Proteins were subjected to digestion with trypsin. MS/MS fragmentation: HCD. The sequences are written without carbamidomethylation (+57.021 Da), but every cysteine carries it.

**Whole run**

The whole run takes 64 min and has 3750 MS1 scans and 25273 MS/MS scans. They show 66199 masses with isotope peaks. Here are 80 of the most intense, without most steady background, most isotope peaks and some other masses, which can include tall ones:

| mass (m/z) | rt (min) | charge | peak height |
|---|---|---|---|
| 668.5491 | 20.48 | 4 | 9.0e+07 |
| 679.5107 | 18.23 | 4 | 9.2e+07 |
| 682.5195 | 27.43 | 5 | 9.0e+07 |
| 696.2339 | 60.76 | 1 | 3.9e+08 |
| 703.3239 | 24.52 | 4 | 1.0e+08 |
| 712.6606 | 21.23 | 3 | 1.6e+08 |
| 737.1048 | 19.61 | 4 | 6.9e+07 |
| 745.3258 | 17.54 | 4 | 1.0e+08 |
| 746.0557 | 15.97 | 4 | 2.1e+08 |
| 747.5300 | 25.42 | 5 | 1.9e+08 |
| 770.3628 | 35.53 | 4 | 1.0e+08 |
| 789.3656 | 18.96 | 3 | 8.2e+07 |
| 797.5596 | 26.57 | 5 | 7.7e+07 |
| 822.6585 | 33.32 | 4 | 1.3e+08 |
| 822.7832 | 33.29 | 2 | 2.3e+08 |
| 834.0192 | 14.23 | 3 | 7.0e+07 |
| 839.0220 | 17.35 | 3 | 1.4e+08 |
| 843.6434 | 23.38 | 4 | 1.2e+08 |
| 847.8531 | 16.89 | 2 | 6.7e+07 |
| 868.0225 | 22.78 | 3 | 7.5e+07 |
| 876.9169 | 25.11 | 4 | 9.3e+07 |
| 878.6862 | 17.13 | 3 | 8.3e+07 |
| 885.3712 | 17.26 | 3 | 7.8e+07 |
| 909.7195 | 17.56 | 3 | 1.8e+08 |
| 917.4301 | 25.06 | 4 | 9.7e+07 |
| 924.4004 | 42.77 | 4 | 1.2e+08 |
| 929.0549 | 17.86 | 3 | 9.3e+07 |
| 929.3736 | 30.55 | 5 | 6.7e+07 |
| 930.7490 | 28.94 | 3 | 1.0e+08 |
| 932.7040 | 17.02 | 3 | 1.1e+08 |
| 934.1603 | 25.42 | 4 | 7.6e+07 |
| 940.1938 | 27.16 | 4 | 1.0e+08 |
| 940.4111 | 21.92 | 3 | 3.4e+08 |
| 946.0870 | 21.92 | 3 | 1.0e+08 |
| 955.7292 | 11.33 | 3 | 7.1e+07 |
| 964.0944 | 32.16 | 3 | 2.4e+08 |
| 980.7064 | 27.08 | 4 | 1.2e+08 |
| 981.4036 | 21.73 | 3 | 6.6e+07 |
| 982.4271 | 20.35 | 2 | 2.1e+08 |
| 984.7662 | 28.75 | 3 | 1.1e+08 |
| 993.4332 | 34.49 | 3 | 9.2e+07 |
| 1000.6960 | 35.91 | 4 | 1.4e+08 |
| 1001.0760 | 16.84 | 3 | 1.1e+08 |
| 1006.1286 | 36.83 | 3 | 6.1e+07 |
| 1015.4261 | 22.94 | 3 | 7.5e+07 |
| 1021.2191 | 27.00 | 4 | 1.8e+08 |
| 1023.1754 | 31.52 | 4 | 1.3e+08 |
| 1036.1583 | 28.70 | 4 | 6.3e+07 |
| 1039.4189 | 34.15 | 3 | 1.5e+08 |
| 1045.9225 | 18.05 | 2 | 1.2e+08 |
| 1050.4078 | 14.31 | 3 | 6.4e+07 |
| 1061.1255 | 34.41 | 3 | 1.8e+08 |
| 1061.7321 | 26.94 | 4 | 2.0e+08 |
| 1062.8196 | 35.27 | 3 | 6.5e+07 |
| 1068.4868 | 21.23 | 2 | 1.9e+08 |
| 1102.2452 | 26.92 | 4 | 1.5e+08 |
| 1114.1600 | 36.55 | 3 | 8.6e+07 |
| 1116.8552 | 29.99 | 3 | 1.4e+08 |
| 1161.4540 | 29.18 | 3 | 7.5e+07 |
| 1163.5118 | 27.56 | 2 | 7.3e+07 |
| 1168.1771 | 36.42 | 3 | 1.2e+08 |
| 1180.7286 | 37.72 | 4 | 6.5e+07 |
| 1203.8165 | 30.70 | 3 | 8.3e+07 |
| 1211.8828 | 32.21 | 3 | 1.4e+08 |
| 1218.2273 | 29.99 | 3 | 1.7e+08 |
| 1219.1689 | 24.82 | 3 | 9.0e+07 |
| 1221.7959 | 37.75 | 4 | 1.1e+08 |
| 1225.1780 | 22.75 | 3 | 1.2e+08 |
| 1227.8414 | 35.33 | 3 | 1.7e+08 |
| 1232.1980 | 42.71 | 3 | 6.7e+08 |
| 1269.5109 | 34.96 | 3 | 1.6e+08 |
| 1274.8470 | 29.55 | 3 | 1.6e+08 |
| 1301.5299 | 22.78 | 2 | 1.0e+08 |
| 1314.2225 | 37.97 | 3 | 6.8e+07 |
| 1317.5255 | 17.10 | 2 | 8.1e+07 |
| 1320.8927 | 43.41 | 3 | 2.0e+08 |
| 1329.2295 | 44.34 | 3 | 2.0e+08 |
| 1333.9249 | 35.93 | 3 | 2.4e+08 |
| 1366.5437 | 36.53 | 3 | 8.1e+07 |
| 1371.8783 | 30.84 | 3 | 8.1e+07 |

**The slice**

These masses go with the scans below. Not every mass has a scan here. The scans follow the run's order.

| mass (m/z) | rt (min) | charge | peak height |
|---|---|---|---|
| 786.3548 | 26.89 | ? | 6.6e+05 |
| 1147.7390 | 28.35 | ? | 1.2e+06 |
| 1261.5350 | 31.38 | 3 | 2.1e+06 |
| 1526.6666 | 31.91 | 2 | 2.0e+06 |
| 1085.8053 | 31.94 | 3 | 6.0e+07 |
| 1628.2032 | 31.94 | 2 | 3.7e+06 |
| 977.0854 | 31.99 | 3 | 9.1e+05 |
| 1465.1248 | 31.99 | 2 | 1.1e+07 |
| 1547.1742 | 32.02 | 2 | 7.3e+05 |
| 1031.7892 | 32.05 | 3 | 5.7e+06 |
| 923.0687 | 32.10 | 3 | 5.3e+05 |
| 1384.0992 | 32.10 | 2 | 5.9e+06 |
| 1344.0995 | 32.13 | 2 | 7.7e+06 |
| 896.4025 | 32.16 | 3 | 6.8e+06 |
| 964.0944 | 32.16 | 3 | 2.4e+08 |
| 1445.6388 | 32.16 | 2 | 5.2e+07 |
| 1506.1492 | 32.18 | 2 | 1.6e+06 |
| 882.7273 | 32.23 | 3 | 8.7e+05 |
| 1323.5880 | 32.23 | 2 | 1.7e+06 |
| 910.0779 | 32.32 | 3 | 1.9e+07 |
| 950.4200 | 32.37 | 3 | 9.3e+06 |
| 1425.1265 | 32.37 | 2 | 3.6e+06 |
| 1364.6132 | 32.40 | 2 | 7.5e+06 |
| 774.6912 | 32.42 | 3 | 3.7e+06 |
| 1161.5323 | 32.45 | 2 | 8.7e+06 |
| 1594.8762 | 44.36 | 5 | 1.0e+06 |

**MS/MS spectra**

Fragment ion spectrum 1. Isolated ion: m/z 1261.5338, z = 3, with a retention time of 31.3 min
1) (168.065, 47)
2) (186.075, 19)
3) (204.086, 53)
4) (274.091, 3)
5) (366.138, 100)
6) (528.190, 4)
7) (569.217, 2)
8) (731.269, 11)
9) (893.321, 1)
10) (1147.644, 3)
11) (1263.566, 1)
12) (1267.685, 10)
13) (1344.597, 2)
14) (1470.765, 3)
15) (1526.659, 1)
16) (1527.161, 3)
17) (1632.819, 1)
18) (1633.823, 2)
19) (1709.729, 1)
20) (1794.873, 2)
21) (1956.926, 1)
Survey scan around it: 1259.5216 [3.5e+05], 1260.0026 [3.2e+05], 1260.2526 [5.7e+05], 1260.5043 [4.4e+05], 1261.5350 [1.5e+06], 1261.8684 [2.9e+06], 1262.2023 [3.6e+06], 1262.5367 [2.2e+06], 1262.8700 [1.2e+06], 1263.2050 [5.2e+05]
Ions assigned: none
Proposed sequence: unknown

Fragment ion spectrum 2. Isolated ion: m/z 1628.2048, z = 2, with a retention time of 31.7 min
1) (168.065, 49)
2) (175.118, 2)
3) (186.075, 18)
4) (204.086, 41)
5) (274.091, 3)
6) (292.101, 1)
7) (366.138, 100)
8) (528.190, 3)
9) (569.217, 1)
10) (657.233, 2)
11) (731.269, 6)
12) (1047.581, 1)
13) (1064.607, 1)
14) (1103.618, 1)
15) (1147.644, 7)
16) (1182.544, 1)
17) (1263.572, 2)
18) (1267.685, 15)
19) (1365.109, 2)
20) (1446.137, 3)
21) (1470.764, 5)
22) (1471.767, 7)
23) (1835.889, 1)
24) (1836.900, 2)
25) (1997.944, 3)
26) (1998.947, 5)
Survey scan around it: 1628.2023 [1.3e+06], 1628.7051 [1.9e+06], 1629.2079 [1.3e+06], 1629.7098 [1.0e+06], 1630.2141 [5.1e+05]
Ions assigned: none
Proposed sequence: no peptide assigned

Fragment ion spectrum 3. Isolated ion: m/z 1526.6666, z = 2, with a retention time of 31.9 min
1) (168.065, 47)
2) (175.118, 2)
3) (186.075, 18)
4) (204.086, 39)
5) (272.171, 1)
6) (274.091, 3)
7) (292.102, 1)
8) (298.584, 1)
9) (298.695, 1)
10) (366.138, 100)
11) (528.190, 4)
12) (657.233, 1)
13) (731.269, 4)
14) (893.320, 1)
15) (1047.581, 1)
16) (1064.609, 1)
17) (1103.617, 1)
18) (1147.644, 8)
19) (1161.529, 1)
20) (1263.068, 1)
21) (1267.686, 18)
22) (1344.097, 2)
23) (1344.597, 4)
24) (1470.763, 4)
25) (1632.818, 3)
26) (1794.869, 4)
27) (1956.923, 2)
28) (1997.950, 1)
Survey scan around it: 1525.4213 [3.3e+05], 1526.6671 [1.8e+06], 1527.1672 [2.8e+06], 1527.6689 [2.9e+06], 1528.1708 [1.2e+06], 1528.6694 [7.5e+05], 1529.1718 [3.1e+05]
Ions assigned: none
Proposed sequence: unidentified

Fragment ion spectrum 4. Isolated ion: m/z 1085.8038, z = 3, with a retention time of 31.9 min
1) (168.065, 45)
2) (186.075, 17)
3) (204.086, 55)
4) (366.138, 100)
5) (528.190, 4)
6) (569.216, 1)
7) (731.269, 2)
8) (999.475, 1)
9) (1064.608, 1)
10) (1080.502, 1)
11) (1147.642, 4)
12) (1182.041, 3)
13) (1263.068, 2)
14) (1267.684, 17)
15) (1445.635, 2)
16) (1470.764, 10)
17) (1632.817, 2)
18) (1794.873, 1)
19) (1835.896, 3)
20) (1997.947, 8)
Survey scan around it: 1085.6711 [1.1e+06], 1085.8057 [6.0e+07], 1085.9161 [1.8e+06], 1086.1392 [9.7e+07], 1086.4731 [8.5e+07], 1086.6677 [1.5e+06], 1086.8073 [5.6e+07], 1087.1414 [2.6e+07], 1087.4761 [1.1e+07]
Ions assigned: none
Proposed sequence: no confident match

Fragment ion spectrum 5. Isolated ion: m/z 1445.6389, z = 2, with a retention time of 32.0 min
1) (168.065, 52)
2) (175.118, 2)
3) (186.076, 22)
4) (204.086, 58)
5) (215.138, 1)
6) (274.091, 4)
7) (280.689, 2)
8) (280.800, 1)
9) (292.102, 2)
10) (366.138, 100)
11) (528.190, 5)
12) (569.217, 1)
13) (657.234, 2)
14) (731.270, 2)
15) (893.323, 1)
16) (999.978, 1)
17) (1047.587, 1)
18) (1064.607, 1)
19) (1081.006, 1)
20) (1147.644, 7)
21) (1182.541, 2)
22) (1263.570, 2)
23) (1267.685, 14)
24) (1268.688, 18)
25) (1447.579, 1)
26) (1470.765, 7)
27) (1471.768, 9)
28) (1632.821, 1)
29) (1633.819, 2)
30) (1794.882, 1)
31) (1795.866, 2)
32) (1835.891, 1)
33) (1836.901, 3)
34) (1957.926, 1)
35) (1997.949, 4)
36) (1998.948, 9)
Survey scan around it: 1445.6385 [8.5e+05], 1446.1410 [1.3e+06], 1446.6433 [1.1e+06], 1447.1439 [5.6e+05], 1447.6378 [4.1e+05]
Ions assigned: 175.118 -> y1 +R | 215.138 -> b2 +TL | 168.065 -> ox HexNAc-2H2O | 186.076 -> ox HexNAc-H2O | 204.086 -> ox HexNAc | 366.138 -> ox HexHexNAc | 528.190 -> ox Hex2HexNAc | 1064.607 -> Y0 | 1267.685 -> Y1 | 1470.765 -> Y2 | 1632.821 -> Y3 | 1794.882 -> Y4 | 1268.688 -> Y1 13C | 1471.768 -> Y2 13C | 1633.819 -> Y3 13C
Proposed sequence: TLTLFNVTR carrying about 1826 Da of N-glycan of unsettled composition (highly likely, 90%)

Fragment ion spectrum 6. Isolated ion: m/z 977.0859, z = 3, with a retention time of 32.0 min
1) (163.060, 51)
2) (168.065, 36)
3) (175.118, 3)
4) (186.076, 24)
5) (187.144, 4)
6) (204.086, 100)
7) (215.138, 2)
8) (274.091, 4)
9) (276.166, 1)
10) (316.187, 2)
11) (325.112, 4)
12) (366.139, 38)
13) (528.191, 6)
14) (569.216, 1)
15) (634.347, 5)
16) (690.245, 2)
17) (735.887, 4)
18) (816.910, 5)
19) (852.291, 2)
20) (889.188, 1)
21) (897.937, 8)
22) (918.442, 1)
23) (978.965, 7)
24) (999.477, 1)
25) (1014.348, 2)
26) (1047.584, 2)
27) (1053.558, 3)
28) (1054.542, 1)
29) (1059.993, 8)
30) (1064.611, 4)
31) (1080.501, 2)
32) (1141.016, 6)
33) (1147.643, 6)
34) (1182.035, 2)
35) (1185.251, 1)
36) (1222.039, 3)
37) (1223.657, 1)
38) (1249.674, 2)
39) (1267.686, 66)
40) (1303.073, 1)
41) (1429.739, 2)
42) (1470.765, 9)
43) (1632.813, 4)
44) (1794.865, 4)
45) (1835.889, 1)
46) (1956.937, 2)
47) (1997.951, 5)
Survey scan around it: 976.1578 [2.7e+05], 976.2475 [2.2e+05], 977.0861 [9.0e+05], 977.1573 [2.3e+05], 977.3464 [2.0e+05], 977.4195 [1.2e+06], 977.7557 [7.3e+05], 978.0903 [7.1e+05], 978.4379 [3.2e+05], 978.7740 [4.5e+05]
Ions assigned: 175.118 -> y1 +R | 276.166 -> y2 +T | 215.138 -> b2 +TL | 316.187 -> b3 +T | 187.144 -> a2 | 168.065 -> ox HexNAc-2H2O | 186.076 -> ox HexNAc-H2O | 204.086 -> ox HexNAc | 366.139 -> ox HexHexNAc | 528.191 -> ox Hex2HexNAc | 634.347 -> Y1++ | 735.887 -> Y2++ | 816.910 -> Y3++ | 897.937 -> Y4++ | 978.965 -> Y5++ | 1064.611 -> Y0 | 1267.686 -> Y1 | 1470.765 -> Y2 | 1632.813 -> Y3 | 1794.865 -> Y4 | 1956.937 -> Y5
Proposed sequence: TLTLFN[Glycan:HexNAc2Hex9]VTR (highly likely, 90%)

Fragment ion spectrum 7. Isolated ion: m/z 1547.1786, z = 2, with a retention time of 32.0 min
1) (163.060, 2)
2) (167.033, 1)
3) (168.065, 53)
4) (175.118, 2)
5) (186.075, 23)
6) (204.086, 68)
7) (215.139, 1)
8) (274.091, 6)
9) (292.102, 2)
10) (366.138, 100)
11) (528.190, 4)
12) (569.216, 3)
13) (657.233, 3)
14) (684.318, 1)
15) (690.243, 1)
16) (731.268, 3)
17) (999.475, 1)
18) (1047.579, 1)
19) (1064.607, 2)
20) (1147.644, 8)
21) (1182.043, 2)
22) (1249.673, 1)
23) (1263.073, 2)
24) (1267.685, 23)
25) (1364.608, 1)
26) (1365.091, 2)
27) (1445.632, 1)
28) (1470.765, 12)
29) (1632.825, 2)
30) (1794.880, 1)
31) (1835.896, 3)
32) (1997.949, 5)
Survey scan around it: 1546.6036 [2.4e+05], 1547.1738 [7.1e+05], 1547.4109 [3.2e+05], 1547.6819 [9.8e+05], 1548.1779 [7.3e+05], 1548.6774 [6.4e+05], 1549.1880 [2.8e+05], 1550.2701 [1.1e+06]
Ions assigned: 175.118 -> y1 +R | 215.139 -> b2 +TL | 168.065 -> ox HexNAc-2H2O | 186.075 -> ox HexNAc-H2O | 204.086 -> ox HexNAc | 366.138 -> ox HexHexNAc | 528.190 -> ox Hex2HexNAc | 1064.607 -> Y0 | 1267.685 -> Y1 | 1470.765 -> Y2 | 1632.825 -> Y3 | 1794.880 -> Y4
Proposed sequence: TLTLFNVTR carrying about 2029 Da of N-glycan of unsettled composition (highly likely, 90%)

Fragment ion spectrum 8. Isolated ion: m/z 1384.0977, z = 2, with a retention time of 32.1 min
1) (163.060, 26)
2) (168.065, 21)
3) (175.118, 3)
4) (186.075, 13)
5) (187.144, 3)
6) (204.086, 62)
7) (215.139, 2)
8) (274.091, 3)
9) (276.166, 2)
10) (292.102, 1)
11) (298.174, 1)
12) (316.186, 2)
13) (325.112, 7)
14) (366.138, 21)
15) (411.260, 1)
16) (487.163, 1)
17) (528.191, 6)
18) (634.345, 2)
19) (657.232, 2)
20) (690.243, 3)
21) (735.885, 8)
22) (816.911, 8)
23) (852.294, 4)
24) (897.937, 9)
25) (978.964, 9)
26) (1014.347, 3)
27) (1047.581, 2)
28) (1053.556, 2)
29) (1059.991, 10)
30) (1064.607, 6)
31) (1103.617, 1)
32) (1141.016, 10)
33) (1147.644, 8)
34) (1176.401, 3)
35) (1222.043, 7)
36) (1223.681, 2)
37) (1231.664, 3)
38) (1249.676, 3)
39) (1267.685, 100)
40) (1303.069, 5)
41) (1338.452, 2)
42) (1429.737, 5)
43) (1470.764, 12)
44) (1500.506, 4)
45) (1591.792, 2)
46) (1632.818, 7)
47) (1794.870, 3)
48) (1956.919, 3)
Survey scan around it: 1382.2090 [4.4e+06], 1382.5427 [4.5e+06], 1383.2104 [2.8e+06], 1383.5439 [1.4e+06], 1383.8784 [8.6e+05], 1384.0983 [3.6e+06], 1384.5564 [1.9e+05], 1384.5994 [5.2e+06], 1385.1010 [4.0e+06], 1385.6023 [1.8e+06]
Ions assigned: 175.118 -> y1 +R | 276.166 -> y2 +T | 215.139 -> b2 +TL | 316.186 -> b3 +T | 298.174 -> b3-H2O | 411.260 -> b4-H2O | 187.144 -> a2 | 168.065 -> ox HexNAc-2H2O | 186.075 -> ox HexNAc-H2O | 204.086 -> ox HexNAc | 366.138 -> ox HexHexNAc | 528.191 -> ox Hex2HexNAc | 634.345 -> Y1++ | 735.885 -> Y2++ | 816.911 -> Y3++ | 897.937 -> Y4++ | 978.964 -> Y5++ | 1064.607 -> Y0 | 1267.685 -> Y1 | 1470.764 -> Y2 | 1632.818 -> Y3 | 1794.870 -> Y4 | 1956.919 -> Y5
Proposed sequence: TLTLFNVTR carrying about 1703 Da of N-glycan of unsettled composition (highly likely, 90%)

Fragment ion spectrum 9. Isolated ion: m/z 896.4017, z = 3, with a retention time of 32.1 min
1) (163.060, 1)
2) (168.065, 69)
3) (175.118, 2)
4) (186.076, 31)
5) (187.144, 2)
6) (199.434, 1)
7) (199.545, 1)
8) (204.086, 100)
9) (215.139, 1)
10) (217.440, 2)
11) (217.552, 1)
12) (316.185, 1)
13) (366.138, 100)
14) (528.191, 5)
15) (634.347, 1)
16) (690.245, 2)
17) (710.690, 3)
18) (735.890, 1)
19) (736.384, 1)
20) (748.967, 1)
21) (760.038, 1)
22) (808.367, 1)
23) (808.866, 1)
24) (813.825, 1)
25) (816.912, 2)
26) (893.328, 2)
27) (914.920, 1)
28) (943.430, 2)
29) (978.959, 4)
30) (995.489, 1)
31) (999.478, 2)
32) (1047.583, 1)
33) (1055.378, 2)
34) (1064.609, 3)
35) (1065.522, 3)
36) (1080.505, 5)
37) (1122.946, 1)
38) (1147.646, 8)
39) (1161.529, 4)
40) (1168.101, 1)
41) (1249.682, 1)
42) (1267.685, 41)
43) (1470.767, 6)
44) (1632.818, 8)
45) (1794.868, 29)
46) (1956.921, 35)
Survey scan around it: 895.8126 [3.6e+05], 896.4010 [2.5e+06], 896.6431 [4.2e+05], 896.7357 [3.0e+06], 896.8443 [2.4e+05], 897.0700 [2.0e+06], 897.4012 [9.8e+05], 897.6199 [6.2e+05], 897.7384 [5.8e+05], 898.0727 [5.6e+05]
Ions assigned: 175.118 -> y1 +R | 215.139 -> b2 +TL | 316.185 -> b3 +T | 187.144 -> a2 | 168.065 -> ox HexNAc-2H2O | 186.076 -> ox HexNAc-H2O | 204.086 -> ox HexNAc | 366.138 -> ox HexHexNAc | 528.191 -> ox Hex2HexNAc | 634.347 -> Y1++ | 735.890 -> Y2++ | 816.912 -> Y3++ | 978.959 -> Y5++ | 1064.609 -> Y0 | 1267.685 -> Y1 | 1470.767 -> Y2 | 1632.818 -> Y3 | 1794.868 -> Y4 | 1956.921 -> Y5
Proposed sequence: TLTLFN[Glycan:HexNAc4Hex5]VTR (highly likely, 90%)

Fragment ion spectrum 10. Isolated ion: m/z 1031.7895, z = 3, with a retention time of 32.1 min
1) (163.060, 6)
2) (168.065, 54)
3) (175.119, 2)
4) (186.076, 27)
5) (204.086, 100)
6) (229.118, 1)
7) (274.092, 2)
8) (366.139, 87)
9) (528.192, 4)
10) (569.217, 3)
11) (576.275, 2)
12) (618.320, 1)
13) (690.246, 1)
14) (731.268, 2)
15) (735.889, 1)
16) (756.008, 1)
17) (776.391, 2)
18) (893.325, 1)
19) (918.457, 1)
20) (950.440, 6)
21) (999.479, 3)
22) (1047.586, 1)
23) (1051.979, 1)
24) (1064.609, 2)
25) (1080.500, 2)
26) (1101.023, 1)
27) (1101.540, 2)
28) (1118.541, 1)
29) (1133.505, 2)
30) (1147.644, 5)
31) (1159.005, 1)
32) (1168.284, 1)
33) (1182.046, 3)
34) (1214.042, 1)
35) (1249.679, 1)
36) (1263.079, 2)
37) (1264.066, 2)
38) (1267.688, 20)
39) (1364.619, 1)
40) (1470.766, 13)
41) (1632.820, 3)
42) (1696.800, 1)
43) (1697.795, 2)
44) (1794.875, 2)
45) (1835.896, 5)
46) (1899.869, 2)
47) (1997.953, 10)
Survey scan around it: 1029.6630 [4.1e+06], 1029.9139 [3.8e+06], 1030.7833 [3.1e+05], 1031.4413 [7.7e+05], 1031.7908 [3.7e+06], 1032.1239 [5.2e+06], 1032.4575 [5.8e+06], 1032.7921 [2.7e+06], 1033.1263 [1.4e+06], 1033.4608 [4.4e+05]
Ions assigned: none
Proposed sequence: unassigned

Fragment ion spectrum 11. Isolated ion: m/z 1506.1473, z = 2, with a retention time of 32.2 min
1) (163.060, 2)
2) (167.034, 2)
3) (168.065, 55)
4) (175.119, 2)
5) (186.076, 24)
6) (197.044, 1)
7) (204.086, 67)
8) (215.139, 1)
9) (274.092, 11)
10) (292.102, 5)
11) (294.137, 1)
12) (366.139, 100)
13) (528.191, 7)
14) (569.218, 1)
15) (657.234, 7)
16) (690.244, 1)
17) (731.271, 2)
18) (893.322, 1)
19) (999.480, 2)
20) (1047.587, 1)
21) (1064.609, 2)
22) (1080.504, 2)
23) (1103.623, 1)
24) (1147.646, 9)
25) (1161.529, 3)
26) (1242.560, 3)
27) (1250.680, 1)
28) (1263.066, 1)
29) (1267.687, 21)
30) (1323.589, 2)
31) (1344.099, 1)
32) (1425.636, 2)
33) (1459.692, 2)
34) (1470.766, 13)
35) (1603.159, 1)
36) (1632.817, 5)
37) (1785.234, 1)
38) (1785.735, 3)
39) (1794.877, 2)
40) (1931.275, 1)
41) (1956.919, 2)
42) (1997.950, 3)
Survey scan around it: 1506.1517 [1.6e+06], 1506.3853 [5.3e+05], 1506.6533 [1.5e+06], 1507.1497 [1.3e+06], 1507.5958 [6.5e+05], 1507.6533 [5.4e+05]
Ions assigned: 175.119 -> y1 +R | 215.139 -> b2 +TL | 168.065 -> ox HexNAc-2H2O | 186.076 -> ox HexNAc-H2O | 204.086 -> ox HexNAc | 366.139 -> ox HexHexNAc | 528.191 -> ox Hex2HexNAc | 1064.609 -> Y0 | 1267.687 -> Y1 | 1470.766 -> Y2 | 1632.817 -> Y3 | 1794.877 -> Y4 | 1956.919 -> Y5
Proposed sequence: TLTLFNVTR, glycosylated (about 1947 Da of glycan, composition uncertain) (highly likely, 90%)

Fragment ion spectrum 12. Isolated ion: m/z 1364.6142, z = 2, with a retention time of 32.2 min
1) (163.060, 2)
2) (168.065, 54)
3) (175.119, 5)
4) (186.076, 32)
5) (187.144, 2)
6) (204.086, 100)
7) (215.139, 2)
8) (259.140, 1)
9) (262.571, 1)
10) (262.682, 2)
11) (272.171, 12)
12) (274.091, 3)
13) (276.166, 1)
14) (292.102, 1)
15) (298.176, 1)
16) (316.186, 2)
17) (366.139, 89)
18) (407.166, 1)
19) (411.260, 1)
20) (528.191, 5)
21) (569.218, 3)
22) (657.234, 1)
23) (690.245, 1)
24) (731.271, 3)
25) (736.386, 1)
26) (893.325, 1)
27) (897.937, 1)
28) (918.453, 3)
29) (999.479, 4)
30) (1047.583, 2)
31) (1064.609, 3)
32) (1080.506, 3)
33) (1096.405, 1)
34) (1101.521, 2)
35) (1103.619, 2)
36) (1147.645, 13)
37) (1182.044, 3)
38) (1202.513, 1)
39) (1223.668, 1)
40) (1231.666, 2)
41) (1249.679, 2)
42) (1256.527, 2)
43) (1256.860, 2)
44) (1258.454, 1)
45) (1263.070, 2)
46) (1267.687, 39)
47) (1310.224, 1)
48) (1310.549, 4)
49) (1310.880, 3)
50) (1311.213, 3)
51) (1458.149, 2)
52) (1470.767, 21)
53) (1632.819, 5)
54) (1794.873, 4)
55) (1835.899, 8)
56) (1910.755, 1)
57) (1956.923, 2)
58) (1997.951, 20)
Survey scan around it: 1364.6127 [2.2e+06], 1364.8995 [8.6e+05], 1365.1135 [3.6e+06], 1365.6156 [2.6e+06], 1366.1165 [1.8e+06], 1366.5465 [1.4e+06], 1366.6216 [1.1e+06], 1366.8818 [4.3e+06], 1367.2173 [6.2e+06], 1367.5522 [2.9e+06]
Ions assigned: 175.119 -> y1 +R | 276.166 -> y2 +T | 215.139 -> b2 +TL | 316.186 -> b3 +T | 259.140 -> y2-NH3 | 298.176 -> b3-H2O | 411.260 -> b4-H2O | 187.144 -> a2 | 168.065 -> ox HexNAc-2H2O | 186.076 -> ox HexNAc-H2O | 204.086 -> ox HexNAc | 366.139 -> ox HexHexNAc | 528.191 -> ox Hex2HexNAc | 897.937 -> Y4++ | 1064.609 -> Y0 | 1267.687 -> Y1 | 1470.767 -> Y2 | 1632.819 -> Y3 | 1794.873 -> Y4 | 1956.923 -> Y5
Proposed sequence: TLTLFNVTR, glycosylated (about 1664 Da of glycan, composition uncertain) (highly likely, 90%)

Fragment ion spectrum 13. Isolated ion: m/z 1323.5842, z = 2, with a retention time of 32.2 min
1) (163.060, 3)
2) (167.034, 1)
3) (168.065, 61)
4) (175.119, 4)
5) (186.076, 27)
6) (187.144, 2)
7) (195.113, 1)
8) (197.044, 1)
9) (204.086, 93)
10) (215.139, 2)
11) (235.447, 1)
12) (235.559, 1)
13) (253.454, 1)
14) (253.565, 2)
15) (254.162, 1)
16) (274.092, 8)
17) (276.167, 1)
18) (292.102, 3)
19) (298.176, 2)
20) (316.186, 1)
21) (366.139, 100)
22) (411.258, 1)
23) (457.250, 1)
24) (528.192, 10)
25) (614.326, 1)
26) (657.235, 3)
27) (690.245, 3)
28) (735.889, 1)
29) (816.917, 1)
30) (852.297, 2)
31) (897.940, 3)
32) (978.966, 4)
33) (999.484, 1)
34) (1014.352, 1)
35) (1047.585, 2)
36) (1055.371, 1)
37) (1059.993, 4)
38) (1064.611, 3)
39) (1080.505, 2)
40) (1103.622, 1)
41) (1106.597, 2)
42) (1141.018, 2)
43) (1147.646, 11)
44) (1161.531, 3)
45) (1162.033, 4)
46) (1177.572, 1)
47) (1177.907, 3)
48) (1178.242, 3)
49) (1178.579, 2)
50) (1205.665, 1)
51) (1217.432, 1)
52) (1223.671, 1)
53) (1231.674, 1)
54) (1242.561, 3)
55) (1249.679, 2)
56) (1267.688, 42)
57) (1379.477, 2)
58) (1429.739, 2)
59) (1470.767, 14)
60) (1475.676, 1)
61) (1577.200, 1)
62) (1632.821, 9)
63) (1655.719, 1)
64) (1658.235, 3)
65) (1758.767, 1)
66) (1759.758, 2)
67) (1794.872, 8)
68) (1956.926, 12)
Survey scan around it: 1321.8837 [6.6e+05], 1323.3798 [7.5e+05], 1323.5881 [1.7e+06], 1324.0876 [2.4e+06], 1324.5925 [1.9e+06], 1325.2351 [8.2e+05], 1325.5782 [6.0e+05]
Ions assigned: 175.119 -> y1 +R | 276.167 -> y2 +T | 215.139 -> b2 +TL | 316.186 -> b3 +T | 298.176 -> b3-H2O | 411.258 -> b4-H2O | 187.144 -> a2 | 168.065 -> ox HexNAc-2H2O | 186.076 -> ox HexNAc-H2O | 204.086 -> ox HexNAc | 366.139 -> ox HexHexNAc | 528.192 -> ox Hex2HexNAc | 735.889 -> Y2++ | 816.917 -> Y3++ | 897.940 -> Y4++ | 978.966 -> Y5++ | 1064.611 -> Y0 | 1267.688 -> Y1 | 1470.767 -> Y2 | 1632.821 -> Y3 | 1794.872 -> Y4 | 1956.926 -> Y5
Proposed sequence: TLTLFNVTR, glycosylated (about 1582 Da of glycan, composition uncertain) (highly likely, 90%)

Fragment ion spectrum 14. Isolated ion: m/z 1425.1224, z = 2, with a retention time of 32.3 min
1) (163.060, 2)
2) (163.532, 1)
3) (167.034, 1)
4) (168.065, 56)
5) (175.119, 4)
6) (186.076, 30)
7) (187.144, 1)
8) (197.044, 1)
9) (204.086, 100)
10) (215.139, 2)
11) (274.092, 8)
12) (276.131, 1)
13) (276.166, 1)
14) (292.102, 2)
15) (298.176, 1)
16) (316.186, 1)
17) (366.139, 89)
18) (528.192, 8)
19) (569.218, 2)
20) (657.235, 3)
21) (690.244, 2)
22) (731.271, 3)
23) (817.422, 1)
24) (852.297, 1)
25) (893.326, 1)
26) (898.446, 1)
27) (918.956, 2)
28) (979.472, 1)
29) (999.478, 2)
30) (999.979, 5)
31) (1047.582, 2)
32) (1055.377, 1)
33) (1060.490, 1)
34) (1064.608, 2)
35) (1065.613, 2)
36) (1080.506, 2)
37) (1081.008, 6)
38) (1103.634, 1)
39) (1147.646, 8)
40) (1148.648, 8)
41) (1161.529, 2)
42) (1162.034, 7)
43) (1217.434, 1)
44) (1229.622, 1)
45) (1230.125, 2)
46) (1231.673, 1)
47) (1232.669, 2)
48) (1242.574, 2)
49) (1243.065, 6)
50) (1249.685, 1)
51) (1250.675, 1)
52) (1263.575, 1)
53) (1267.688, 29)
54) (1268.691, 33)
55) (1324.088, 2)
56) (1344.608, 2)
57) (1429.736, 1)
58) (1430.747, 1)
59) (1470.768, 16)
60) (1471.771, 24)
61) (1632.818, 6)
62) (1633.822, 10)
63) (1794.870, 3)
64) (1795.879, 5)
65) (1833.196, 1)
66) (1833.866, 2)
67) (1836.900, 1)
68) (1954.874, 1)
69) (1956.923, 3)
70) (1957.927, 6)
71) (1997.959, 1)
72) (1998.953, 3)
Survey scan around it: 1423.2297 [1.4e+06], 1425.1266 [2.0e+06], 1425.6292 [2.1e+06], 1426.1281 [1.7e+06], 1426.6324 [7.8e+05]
Ions assigned: 175.119 -> y1 +R | 276.166 -> y2 +T | 215.139 -> b2 +TL | 316.186 -> b3 +T | 298.176 -> b3-H2O | 187.144 -> a2 | 168.065 -> ox HexNAc-2H2O | 186.076 -> ox HexNAc-H2O | 204.086 -> ox HexNAc | 366.139 -> ox HexHexNAc | 528.192 -> ox Hex2HexNAc | 1064.608 -> Y0 | 1267.688 -> Y1 | 1470.768 -> Y2 | 1632.818 -> Y3 | 1794.870 -> Y4 | 1956.923 -> Y5 | 1065.613 -> Y0 13C | 1268.691 -> Y1 13C | 1471.771 -> Y2 13C | 1633.822 -> Y3 13C | 1795.879 -> Y4 13C
Proposed sequence: TLTLFNVTR carrying about 1785 Da of N-glycan of unsettled composition (highly likely, 90%)

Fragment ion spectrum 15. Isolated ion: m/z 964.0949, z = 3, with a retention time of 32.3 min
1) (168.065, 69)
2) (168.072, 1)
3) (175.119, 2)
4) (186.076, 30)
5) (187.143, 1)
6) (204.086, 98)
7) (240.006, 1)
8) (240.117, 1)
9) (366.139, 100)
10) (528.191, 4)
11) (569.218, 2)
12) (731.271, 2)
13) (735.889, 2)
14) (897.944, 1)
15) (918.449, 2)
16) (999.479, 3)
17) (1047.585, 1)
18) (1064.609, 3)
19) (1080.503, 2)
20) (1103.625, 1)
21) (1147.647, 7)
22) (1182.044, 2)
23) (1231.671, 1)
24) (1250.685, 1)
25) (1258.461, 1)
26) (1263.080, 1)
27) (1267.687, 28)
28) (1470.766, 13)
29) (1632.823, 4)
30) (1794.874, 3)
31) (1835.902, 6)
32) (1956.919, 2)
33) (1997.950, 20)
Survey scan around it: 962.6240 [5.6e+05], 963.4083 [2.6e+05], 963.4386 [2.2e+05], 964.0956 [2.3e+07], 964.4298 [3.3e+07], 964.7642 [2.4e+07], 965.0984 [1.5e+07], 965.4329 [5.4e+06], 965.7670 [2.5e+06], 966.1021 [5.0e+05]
Ions assigned: none
Proposed sequence: no peptide assigned

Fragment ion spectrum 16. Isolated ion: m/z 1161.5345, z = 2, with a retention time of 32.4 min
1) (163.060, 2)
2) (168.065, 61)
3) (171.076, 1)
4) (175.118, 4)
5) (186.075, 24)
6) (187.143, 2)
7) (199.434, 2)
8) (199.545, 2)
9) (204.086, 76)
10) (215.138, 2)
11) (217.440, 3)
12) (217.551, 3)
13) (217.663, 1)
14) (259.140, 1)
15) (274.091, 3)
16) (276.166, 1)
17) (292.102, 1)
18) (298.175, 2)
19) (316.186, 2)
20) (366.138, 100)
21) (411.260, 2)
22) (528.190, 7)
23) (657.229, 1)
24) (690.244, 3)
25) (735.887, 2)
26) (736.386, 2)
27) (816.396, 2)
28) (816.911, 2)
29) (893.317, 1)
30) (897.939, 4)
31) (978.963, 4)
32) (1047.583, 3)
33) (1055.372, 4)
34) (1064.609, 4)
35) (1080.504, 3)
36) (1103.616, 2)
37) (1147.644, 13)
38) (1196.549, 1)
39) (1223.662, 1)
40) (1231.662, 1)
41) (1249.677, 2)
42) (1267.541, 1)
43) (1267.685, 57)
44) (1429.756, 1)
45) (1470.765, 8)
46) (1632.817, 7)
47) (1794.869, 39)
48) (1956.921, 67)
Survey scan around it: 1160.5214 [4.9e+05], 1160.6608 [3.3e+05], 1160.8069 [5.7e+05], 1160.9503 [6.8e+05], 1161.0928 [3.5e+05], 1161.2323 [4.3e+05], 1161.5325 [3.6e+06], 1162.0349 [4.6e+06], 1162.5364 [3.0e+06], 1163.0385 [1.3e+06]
Ions assigned: 175.118 -> y1 +R | 276.166 -> y2 +T | 215.138 -> b2 +TL | 316.186 -> b3 +T | 259.140 -> y2-NH3 | 298.175 -> b3-H2O | 411.260 -> b4-H2O | 187.143 -> a2 | 168.065 -> ox HexNAc-2H2O | 186.075 -> ox HexNAc-H2O | 204.086 -> ox HexNAc | 366.138 -> ox HexHexNAc | 528.190 -> ox Hex2HexNAc | 735.887 -> Y2++ | 816.911 -> Y3++ | 897.939 -> Y4++ | 978.963 -> Y5++ | 1064.609 -> Y0 | 1267.685 -> Y1 | 1470.765 -> Y2 | 1632.817 -> Y3 | 1794.869 -> Y4 | 1956.921 -> Y5 | 736.386 -> Y2++ 13C
Proposed sequence: TLTLFNVTR plus an N-glycan near 1257 Da; its composition is open (highly likely, 90%)

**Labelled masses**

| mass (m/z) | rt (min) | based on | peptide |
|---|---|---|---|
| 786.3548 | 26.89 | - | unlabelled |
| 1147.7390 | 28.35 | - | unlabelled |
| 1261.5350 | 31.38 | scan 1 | unlabelled |
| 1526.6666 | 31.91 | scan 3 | unlabelled |
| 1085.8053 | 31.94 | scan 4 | unlabelled |
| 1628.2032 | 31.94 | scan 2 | unlabelled |
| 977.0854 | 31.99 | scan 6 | TLTLFN[Glycan:HexNAc2Hex9]VTR |
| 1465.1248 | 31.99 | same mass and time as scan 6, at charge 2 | TLTLFN[Glycan:HexNAc2Hex9]VTR |
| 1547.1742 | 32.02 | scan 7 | TLTLFNVTR plus an N-glycan near 2029 Da; its composition is open |
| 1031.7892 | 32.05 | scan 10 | unlabelled |
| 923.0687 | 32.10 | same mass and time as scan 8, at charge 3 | TLTLFNVTR, glycosylated (about 1703 Da of glycan, composition uncertain) |
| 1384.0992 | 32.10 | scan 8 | TLTLFNVTR, glycosylated (about 1703 Da of glycan, composition uncertain) |
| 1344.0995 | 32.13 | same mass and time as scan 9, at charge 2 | TLTLFN[Glycan:HexNAc4Hex5]VTR |
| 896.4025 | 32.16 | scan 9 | TLTLFN[Glycan:HexNAc4Hex5]VTR |
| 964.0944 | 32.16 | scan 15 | unlabelled |
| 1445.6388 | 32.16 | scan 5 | TLTLFNVTR, glycosylated (about 1826 Da of glycan, composition uncertain) |
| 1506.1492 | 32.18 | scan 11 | TLTLFNVTR with an N-glycan of about 1947 Da, composition not settled |
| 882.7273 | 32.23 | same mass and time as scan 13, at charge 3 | TLTLFNVTR with an N-glycan of about 1582 Da, composition not settled |
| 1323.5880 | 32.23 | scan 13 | TLTLFNVTR plus an N-glycan near 1582 Da; its composition is open |
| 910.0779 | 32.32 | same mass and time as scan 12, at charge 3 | TLTLFNVTR with an N-glycan of about 1664 Da, composition not settled |
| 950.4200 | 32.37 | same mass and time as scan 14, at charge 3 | TLTLFNVTR carrying about 1785 Da of N-glycan of unsettled composition |
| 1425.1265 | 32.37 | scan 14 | TLTLFNVTR plus an N-glycan near 1785 Da; its composition is open |
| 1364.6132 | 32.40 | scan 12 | TLTLFNVTR carrying about 1664 Da of N-glycan of unsettled composition |
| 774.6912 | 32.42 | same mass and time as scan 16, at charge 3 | TLTLFNVTR, glycosylated (about 1257 Da of glycan, composition uncertain) |
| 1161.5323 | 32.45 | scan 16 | TLTLFNVTR plus an N-glycan near 1257 Da; its composition is open |
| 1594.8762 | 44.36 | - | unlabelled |